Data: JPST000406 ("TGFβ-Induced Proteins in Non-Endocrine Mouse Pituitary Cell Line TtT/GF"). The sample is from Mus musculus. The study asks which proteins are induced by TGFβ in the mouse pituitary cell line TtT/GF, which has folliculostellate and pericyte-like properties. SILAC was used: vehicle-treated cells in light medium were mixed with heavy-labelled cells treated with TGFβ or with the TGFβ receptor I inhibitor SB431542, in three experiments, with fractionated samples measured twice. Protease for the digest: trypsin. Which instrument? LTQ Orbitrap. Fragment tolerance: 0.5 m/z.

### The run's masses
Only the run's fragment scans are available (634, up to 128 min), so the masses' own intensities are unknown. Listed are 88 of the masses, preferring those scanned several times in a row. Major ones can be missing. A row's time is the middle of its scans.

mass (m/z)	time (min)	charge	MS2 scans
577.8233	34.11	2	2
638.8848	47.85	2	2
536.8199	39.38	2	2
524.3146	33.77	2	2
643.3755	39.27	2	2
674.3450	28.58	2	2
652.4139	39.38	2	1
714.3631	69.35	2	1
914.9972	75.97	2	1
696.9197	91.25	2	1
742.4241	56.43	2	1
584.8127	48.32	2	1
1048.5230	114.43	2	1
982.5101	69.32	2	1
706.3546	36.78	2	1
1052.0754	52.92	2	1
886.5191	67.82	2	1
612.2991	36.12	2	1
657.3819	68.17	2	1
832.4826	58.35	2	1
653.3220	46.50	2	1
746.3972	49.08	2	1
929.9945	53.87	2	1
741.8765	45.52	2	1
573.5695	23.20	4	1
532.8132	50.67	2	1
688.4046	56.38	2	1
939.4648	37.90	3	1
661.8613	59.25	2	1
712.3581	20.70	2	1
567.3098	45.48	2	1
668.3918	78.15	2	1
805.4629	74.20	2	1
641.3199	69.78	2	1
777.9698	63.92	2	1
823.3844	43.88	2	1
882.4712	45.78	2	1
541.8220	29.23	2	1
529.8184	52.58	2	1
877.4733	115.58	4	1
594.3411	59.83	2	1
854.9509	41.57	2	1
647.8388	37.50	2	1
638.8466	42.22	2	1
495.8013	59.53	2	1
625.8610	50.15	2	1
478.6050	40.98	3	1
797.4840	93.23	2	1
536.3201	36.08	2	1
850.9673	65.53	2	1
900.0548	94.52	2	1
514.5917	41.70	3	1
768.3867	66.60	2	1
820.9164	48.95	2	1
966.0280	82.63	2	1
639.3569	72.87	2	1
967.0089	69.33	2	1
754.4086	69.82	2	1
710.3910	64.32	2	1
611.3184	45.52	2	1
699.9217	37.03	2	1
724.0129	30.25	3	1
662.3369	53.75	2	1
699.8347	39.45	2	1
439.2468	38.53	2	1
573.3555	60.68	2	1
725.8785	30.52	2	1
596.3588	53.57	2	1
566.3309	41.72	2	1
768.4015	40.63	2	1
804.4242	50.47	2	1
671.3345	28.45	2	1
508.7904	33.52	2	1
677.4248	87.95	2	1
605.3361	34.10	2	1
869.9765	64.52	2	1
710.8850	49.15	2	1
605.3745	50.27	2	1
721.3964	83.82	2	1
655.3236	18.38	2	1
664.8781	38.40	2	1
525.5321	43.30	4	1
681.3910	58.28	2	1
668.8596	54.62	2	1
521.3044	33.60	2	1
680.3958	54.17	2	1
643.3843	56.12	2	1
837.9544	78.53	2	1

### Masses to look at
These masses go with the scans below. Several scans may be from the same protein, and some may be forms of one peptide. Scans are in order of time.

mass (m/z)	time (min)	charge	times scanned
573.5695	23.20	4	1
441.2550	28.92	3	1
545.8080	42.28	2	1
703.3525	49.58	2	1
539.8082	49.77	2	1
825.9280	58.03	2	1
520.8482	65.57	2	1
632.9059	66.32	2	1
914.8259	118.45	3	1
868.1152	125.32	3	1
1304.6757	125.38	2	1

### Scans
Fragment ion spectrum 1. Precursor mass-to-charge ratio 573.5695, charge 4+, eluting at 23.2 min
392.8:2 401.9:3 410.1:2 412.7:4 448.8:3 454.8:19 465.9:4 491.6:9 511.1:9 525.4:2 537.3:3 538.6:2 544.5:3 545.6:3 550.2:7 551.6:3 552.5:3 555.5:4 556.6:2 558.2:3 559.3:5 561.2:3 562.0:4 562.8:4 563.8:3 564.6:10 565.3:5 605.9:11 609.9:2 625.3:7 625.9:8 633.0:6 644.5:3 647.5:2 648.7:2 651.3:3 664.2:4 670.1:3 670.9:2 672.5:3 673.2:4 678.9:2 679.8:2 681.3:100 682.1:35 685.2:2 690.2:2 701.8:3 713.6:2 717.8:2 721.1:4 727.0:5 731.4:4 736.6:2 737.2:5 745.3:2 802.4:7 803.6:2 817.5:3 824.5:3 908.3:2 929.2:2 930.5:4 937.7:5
Identified fragments:
- y10++, 564.6
- y12++ +PH, 681.3
- y12+++, 454.8
- b6, 644.5
- b7 +S, 731.4
- b8 +A, 802.4
- b9 +Q, 930.5
- y13-H2O+++ or y13-NH3+++, 491.6
- b8 isotope, 803.6
Interpretation: LGIK[Label:13C(6)]PESAQPHR[Label:13C(6)]PTTNPNTSK[Label:13C(6)] (prob. 99%)
Source protein: Cysteine and glycine-rich protein 2 (Csrp2, P97314)

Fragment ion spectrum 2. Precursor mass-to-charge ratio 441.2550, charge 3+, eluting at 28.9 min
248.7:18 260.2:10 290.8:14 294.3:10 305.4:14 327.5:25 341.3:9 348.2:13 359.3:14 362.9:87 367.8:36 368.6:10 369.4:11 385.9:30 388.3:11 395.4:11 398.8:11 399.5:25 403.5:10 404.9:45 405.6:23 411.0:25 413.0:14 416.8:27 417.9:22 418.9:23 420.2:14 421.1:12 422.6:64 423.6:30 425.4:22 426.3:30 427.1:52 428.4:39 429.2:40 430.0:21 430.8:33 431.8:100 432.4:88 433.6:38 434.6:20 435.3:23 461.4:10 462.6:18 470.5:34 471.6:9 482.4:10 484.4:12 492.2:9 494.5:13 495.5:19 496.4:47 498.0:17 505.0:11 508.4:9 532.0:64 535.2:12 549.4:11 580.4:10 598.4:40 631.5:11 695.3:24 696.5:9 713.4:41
Identified fragments:
- y5, 598.4
- y6 +D, 713.4
- y8++ +HL, 482.4
- y9++ +V, 532.0
- y10++ +P, 580.4
- b2 +R[Label:13C(6)]P, 260.2
- b3 +V, 359.3
- b4 +H, 496.4
- b4++, 248.7
- b5++ +L, 305.4
- b6++ +D, 362.9
- b7++ +Q, 427.1
- b8++ +A, 462.6
- b9++ +A, 498.0
Interpretation: R[Label:13C(6)]PVHLDQAAFR[Label:13C(6)] (prob. 99%)
Source protein: 5'-3' exoribonuclease 2 (Xrn2, Q9DBR1)

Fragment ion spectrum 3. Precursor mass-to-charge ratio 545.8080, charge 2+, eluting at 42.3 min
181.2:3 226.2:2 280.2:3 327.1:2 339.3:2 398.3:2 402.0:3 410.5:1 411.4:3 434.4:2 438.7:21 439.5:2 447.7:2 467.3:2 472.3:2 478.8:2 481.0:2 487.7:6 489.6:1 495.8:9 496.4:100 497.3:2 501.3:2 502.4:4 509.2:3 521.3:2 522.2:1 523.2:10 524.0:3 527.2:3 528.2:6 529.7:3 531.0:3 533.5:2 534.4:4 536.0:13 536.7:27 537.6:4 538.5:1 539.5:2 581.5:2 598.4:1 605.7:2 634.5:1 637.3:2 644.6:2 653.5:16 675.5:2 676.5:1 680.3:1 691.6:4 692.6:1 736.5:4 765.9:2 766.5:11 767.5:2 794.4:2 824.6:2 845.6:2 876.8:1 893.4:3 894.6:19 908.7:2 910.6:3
Identified fragments:
- y1 +R[Label:13C(6)], 181.2
- y2 +V, 280.2
- y3 +M, 411.4
- y5 +NQ, 653.5
- y6 +L, 766.5
- y7 +Q, 894.6
- y8++ +P, 496.4
- b8, 910.6
- b5-H2O, 534.4
- precursor-H2O++, 536.7
- y6 isotope, 767.5
Interpretation: VPQLNQMVR[Label:13C(6)] (prob. 99%)
Source protein: Transferrin receptor protein 1 (Tfrc, Q62351)

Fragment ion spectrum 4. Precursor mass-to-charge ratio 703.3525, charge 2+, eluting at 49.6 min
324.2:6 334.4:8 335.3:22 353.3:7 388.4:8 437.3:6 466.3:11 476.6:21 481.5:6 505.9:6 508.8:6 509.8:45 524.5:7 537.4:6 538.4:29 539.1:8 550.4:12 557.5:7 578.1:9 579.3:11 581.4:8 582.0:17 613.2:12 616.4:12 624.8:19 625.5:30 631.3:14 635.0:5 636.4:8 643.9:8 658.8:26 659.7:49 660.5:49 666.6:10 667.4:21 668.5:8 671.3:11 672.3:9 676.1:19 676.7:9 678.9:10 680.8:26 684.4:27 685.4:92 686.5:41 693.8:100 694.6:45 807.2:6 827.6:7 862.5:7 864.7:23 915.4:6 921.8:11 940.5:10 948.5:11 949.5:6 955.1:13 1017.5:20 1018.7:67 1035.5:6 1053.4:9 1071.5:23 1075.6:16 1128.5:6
Identified fragments:
- y3 +GPR[Label:13C(6)], 335.3
- y4 +M, 466.3
- y5 +L, 579.3
- y6 +G, 636.4
- y8 +PM, 864.7
- y10 +PG, 1018.7
- y10++, 509.8
- y11 +G, 1075.6
- y11++, 538.4
- y12++ +S, 582.0
- y13++ +S, 625.5
- b5, 388.4
- b10, 827.6
- b11 +L, 940.5
- b12 +M, 1071.5
- b13 +G, 1128.5
- b12-H2O, 1053.4
Interpretation: GVSSGPGPMGLMGPR[Label:13C(6)] (prob. 99%)
Source protein: Collagen alpha-2(I) chain (Col1a2, Q01149)

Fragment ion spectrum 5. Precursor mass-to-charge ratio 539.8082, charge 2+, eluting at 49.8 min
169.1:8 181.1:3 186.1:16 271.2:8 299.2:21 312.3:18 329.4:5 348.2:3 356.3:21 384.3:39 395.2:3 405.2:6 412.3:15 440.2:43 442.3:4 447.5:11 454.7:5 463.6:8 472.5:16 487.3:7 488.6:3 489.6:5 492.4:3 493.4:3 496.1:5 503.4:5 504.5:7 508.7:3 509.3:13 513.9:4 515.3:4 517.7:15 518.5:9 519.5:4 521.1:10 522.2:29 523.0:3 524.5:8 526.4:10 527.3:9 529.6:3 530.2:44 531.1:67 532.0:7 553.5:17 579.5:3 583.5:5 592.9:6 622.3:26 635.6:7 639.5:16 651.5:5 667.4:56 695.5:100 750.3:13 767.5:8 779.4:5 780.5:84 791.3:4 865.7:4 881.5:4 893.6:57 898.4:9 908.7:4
Identified fragments:
- y1 +R[Label:13C(6)], 181.1
- y2 +M, 312.3
- y3 +Q, 440.2
- y4 +I, 553.5
- y5 +N, 667.4
- y6 +L, 780.5
- y7 +I, 893.6
- y7++, 447.5
- b2 +GQ, 186.1
- b3 +I, 299.2
- b4 +L, 412.3
- b5 +N, 526.4
- b6 +I, 639.5
- b7 +Q, 767.5
- b8 +M, 898.4
- b2-NH3, 169.1
- b4-NH3, 395.2
- b5-NH3, 509.3
- b8-NH3, 881.5
- a3, 271.2
- precursor-H2O++, 531.1
Interpretation: GQILNIQMR[Label:13C(6)] (prob. 99%)
Source protein: Lupus La protein homolog (Ssb, P32067)

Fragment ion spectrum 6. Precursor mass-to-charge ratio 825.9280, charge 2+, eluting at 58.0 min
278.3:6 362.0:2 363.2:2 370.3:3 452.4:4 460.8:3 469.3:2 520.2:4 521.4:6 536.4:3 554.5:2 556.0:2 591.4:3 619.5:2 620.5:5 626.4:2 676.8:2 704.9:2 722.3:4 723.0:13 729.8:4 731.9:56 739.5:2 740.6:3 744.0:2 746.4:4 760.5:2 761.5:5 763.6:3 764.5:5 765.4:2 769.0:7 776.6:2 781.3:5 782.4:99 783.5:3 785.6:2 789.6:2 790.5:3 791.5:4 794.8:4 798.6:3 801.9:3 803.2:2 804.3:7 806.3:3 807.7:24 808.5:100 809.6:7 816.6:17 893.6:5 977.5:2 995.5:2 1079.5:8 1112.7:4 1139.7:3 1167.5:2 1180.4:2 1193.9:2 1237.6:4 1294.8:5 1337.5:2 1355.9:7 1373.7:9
Identified fragments:
- y2 +PR[Label:13C(6)], 278.3
- y5 +SGV, 521.4
- y6 +V, 620.5
- y9 +SSV, 893.6
- y10 +W, 1079.5
- y12 +GT, 1237.6
- y13 +G, 1294.8
- y15++ +PA, 731.9
- b15, 1373.7
- y8-NH3, 789.6
- y15-H2O++, 723.0
- b7-H2O, 554.5
- b12-H2O, 1112.7
- b15-H2O, 1355.9
- precursor-H2O++, 816.6
Interpretation: TSPAGGTWSSVVSGVPR[Label:13C(6)] (prob. 99%)
Source protein: Ataxin-2 (Atxn2, O70305)

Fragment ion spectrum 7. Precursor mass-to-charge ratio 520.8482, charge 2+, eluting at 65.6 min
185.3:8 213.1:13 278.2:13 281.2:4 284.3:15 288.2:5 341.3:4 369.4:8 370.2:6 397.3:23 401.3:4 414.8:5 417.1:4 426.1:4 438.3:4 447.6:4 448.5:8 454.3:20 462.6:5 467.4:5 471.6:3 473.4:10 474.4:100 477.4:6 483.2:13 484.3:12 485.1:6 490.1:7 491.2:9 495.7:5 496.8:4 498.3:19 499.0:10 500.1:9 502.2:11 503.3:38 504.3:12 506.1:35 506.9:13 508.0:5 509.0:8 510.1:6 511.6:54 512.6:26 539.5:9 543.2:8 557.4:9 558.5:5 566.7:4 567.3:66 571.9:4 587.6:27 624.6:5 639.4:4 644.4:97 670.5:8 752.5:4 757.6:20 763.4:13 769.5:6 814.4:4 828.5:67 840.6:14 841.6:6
Identified fragments:
- y2 +PR[Label:13C(6)], 278.2
- y4 +PV, 474.4
- y5 +L, 587.6
- y6 +G, 644.4
- y7 +L, 757.6
- y8 +A, 828.5
- y8++, 414.8
- b2 +VI, 213.1
- b3 +A, 284.3
- b4 +L, 397.3
- b5 +G, 454.3
- b6 +L, 567.3
- b8 +PV, 763.4
- a2, 185.3
- a4, 369.4
- a6, 539.5
- precursor-H2O++, 511.6
Interpretation: VIALGLPVPR[Label:13C(6)] (prob. 99%)
Source protein: von Willebrand factor A domain-containing protein 8 (Vwa8, Q8CC88)

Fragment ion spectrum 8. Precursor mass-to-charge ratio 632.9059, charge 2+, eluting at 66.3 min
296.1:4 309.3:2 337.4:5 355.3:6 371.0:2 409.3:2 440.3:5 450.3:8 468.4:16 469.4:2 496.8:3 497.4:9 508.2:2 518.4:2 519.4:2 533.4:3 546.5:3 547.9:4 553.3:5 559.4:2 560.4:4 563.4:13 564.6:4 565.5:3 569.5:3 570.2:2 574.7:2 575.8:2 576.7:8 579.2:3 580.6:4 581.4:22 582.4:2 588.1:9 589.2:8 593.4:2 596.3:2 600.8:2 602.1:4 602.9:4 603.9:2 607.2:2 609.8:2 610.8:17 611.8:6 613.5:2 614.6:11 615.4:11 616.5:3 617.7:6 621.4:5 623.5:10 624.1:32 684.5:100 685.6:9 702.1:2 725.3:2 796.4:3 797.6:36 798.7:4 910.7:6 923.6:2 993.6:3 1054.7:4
Identified fragments:
- y6, 684.5
- y7 +I, 797.6
- y8 +I, 910.7
- y10 +GS, 1054.7
- y11++ +P, 576.7
- b4, 355.3
- b5 +I, 468.4
- b6 +I, 581.4
- y5-H2O, 569.5
- b4-H2O, 337.4
- b5-H2O, 450.3
- b6-H2O, 563.4
- a5, 440.3
- precursor-H2O++, 624.1
- b5 isotope, 469.4
- b6-H2O isotope, 564.6
- b6 isotope, 582.4
- y6 isotope, 685.6
- y7 isotope, 798.7
Interpretation: IPGSIIPPPLVR[Label:13C(6)] (prob. 85%)
Source protein: Transcriptional repressor p66 alpha (Gatad2a, Q8CHY6)

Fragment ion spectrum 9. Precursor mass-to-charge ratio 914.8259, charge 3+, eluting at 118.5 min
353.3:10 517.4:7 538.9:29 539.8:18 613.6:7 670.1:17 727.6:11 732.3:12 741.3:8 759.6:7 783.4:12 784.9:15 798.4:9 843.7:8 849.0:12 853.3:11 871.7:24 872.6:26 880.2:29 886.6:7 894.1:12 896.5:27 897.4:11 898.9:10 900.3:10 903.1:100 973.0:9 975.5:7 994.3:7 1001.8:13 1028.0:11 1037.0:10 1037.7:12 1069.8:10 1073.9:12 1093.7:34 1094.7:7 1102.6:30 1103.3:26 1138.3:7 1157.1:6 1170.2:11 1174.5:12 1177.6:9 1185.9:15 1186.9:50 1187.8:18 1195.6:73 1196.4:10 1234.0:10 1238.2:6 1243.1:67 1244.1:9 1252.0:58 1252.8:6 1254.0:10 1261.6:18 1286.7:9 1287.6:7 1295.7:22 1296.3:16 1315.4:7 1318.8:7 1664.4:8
Identified fragments:
- y3 +ISK[Label:13C(6)], 353.3
- y4 +W, 538.9
- y6 +QM, 798.4
- y9 +TFQ, 1174.5
- y10 +S, 1261.6
- b6, 783.4
- b14++, 741.3
- b15++ +S, 784.9
- b18++ +TFQ, 973.0
- b20++ +QM, 1102.6
- b21++ +W, 1195.6
- b22++ +I, 1252.0
- b14-H2O++, 732.3
- b22-H2O++, 1243.1
- b23-H2O++, 1286.7
- y5 or b5, 670.1
- b8-NH3 or y15++, 880.2
- b17-NH3++ or b17-H2O++, 900.3
- b19-H2O++ or y19-H2O++, 1028.0
- y19++ or b19++, 1037.0
- b20-H2O++ or b20-NH3++, 1093.7
- b21-H2O++ or b21-NH3++, 1186.9
- b23++ or y23-H2O++, 1295.7
Interpretation: K[Label:13C(6)]YSVWIGGSILASLSTFQQMWISK[Label:13C(6)] (prob. 99%)
Source protein: Actin, cytoplasmic 2 (Actg1, P63260) (or a close relative)

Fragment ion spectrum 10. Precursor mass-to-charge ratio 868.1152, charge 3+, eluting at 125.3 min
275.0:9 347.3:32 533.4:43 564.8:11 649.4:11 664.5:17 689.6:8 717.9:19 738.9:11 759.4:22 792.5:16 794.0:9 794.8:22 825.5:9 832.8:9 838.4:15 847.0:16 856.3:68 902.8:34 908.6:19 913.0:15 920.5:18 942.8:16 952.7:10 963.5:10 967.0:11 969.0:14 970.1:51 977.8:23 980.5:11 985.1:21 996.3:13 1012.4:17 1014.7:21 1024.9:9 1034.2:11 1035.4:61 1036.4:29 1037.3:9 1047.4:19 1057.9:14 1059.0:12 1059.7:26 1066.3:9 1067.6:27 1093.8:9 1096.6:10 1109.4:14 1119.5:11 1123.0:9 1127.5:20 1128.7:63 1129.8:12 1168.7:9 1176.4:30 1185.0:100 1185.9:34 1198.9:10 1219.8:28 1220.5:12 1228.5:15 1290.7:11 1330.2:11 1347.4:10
Identified fragments:
- y3 +ISK, 347.3
- y4 +W, 533.4
- y5 +M, 664.5
- y6 +Q, 792.5
- y7 +Q, 920.5
- y8 +F, 1067.6
- y9 +T, 1168.7
- y18++, 977.8
- y19++ +I, 1034.2
- y22++ +SVW, 1220.5
- b5, 649.4
- b9, 963.5
- b14++, 717.9
- b18++, 970.1
- b19++ +M, 1035.4
- b20++ +W, 1128.7
- b21++ +I, 1185.0
- b15-H2O++, 759.4
- b22-H2O++, 1219.8
- b21-H2O++ or y21++, 1176.4
Interpretation: YSVWIGGSILASLSTFQQMWISK (prob. 99%)
Source protein: Actin, cytoplasmic 2 (Actg1, P63260) (or a close relative)

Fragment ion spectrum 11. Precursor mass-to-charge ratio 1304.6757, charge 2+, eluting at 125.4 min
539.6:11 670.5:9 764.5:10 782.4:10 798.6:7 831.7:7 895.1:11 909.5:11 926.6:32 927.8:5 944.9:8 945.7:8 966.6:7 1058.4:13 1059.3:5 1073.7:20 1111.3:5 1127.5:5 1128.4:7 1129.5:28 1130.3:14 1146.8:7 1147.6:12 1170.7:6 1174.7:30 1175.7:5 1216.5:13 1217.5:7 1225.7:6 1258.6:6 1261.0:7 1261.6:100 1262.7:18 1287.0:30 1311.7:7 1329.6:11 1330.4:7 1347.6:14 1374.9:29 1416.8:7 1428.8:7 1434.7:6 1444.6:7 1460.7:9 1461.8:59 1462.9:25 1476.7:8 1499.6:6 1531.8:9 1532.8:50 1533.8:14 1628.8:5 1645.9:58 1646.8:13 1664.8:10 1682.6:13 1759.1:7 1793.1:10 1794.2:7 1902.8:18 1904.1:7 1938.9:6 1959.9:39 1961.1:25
Compared with scan 10, the neutral mass is about 6.01 Da heavier. Moved by the same mass: that scan's y4 to 539.6, y5 to 670.5, y6 to 798.6, y7 to 926.6, y8 to 1073.7.
Identified fragments:
- y4, 539.6
- y5 +M, 670.5
- y6 +Q, 798.6
- y7 +Q, 926.6
- y8 +F, 1073.7
- y9 +T, 1174.7
- y10 +S, 1261.6
- y11 +L, 1374.9
- y12 +S, 1461.8
- y13 +A, 1532.8
- y14 +L, 1645.9
- y15 +I, 1759.1
- y17 +GS, 1902.8
- y18 +G, 1959.9
- b11, 1147.6
- b13 +SL, 1347.6
- b14 +S, 1434.7
- b18, 1938.9
- y7-NH3, 909.5
- y14-NH3, 1628.8
- y21-H2O++, 1170.7
- b9-H2O, 945.7
- b10-H2O, 1058.4
- b11-H2O, 1129.5
- b12-H2O, 1216.5
- b13-H2O, 1329.6
- b14-H2O, 1416.8
- b16-H2O, 1664.8
- b17-H2O, 1793.1
- y7 isotope, 927.8
- b10-H2O isotope, 1059.3
- y9 isotope, 1175.7
- b12-H2O isotope, 1217.5
- y10 isotope, 1262.7
- y12 isotope, 1462.9
- y13 isotope, 1533.8
- y14 isotope, 1646.8
- b17-H2O isotope, 1794.2
- y18 isotope, 1961.1
Interpretation: YSVWIGGSILASLSTFQQMWISK[Label:13C(6)] (prob. 99%)
Source protein: Actin, cytoplasmic 2 (Actg1, P63260) (or a close relative)

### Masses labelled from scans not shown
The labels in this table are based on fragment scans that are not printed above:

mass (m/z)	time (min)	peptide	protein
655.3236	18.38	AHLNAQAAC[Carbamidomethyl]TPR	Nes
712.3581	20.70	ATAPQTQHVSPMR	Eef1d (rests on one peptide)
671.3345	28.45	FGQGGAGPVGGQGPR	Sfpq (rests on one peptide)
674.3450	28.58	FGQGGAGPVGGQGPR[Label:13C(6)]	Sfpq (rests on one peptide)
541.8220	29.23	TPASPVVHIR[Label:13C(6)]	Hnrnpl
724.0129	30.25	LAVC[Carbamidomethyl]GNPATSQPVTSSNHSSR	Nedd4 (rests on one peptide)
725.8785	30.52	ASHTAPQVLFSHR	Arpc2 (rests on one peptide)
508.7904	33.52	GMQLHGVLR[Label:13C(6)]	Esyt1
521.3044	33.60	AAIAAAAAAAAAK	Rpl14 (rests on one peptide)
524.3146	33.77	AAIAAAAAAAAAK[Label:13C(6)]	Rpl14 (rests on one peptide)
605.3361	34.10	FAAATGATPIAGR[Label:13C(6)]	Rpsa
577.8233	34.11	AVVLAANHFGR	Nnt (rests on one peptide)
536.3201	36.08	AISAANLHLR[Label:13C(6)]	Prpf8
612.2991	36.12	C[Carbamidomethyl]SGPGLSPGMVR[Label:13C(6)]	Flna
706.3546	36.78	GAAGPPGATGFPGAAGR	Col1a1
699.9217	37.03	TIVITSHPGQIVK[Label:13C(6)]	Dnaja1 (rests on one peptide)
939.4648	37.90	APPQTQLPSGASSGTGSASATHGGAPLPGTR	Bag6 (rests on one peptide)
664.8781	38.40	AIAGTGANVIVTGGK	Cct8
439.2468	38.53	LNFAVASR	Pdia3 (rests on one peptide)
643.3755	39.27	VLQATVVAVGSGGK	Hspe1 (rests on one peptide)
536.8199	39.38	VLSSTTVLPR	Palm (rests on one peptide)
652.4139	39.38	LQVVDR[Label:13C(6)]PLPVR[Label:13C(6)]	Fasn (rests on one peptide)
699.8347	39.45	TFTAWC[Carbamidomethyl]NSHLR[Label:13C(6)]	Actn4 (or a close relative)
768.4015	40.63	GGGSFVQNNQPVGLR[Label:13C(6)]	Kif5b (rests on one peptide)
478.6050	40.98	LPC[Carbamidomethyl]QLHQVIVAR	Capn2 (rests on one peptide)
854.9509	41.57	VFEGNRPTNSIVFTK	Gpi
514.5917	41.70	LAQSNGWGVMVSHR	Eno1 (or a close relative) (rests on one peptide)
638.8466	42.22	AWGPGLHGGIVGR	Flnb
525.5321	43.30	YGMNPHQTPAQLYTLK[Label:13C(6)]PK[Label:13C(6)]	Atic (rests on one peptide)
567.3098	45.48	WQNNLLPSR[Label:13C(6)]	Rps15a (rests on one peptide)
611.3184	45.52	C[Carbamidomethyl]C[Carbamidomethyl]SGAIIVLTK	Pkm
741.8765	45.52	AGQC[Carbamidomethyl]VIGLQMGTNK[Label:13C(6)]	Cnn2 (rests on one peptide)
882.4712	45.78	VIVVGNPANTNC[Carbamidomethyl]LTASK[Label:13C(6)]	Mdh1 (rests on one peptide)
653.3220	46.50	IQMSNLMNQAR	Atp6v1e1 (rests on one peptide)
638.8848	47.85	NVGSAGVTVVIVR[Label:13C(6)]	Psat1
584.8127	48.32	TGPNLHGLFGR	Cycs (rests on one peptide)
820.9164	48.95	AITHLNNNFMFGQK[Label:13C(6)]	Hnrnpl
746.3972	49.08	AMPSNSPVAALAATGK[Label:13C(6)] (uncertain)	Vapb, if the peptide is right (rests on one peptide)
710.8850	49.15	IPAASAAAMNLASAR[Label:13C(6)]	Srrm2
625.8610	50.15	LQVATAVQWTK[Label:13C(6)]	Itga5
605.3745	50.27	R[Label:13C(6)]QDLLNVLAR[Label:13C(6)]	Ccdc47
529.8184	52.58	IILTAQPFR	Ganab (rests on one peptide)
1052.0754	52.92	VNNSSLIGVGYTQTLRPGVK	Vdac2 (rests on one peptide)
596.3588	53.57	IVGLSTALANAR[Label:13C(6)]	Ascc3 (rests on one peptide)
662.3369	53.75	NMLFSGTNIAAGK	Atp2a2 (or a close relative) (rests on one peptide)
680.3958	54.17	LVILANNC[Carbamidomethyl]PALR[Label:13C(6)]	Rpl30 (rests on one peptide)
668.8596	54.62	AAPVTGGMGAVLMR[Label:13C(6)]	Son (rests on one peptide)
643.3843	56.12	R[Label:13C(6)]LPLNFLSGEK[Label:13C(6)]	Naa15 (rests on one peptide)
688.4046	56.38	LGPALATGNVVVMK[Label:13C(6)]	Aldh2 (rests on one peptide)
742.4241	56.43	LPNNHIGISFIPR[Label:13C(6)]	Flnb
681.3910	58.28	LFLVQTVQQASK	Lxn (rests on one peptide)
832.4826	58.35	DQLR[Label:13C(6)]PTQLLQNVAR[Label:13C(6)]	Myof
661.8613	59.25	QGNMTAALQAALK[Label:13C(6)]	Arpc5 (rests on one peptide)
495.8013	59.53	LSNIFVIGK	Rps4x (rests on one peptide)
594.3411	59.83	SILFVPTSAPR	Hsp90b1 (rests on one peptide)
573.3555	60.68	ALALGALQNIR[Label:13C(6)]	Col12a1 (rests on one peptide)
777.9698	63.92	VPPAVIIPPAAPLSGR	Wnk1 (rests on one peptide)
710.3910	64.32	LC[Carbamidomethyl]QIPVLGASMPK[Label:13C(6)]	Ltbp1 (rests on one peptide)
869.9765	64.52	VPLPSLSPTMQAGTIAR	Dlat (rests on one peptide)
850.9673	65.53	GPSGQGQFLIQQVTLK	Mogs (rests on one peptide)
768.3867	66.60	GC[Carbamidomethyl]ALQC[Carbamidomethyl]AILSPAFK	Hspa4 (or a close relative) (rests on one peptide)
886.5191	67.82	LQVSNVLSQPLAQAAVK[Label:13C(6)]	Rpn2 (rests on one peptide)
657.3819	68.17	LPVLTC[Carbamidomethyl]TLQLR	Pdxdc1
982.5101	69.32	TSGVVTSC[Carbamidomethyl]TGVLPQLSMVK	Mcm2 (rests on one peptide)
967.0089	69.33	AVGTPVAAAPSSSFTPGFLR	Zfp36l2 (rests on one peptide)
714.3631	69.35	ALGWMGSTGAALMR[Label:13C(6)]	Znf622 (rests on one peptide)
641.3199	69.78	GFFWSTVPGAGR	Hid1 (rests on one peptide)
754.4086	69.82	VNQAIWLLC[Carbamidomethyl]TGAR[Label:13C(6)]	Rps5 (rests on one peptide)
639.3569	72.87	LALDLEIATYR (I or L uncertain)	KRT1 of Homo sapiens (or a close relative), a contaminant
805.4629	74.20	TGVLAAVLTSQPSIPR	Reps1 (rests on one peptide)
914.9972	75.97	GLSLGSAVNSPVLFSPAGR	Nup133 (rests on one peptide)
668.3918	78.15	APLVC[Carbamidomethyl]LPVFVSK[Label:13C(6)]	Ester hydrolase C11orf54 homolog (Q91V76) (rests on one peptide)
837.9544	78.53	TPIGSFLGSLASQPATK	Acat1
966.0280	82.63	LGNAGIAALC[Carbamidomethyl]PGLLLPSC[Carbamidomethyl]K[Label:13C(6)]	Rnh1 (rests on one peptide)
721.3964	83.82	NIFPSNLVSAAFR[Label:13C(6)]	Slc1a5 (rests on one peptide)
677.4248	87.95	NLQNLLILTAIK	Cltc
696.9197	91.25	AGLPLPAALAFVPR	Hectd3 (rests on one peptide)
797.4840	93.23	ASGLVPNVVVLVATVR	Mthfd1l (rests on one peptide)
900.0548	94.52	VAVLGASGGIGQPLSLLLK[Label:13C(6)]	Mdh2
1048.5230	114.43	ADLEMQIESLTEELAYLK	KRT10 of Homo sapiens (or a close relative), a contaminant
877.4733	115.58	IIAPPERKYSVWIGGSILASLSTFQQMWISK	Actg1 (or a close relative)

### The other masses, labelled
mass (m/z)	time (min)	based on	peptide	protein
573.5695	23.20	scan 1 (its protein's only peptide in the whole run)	LGIK[Label:13C(6)]PESAQPHR[Label:13C(6)]PTTNPNTSK[Label:13C(6)]	Csrp2 (rests on one peptide)
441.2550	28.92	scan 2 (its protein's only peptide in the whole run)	R[Label:13C(6)]PVHLDQAAFR[Label:13C(6)]	Xrn2 (rests on one peptide)
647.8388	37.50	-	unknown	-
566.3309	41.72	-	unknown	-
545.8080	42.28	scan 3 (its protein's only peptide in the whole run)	VPQLNQMVR[Label:13C(6)]	Tfrc (rests on one peptide)
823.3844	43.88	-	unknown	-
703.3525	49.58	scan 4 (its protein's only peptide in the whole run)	GVSSGPGPMGLMGPR[Label:13C(6)]	Col1a2 (rests on one peptide)
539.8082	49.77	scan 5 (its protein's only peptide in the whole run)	GQILNIQMR[Label:13C(6)]	Ssb (rests on one peptide)
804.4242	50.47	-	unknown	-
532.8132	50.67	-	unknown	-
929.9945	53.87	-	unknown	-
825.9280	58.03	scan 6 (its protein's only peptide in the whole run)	TSPAGGTWSSVVSGVPR[Label:13C(6)]	Atxn2 (rests on one peptide)
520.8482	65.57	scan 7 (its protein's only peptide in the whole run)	VIALGLPVPR[Label:13C(6)]	Vwa8 (rests on one peptide)
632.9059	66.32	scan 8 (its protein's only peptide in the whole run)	IPGSIIPPPLVR[Label:13C(6)]	Gatad2a (rests on one peptide)
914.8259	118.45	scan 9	K[Label:13C(6)]YSVWIGGSILASLSTFQQMWISK[Label:13C(6)]	Actg1 (or a close relative)
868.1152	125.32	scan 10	YSVWIGGSILASLSTFQQMWISK	Actg1 (or a close relative)
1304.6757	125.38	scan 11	YSVWIGGSILASLSTFQQMWISK[Label:13C(6)]	Actg1 (or a close relative)

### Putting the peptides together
- Scans 9, 10 and 11: 2 peptides of Actin, cytoplasmic 2 (Actg1, P63260). These scans cover residues 336-359 of its 375 residues. Each could also come from a close relative.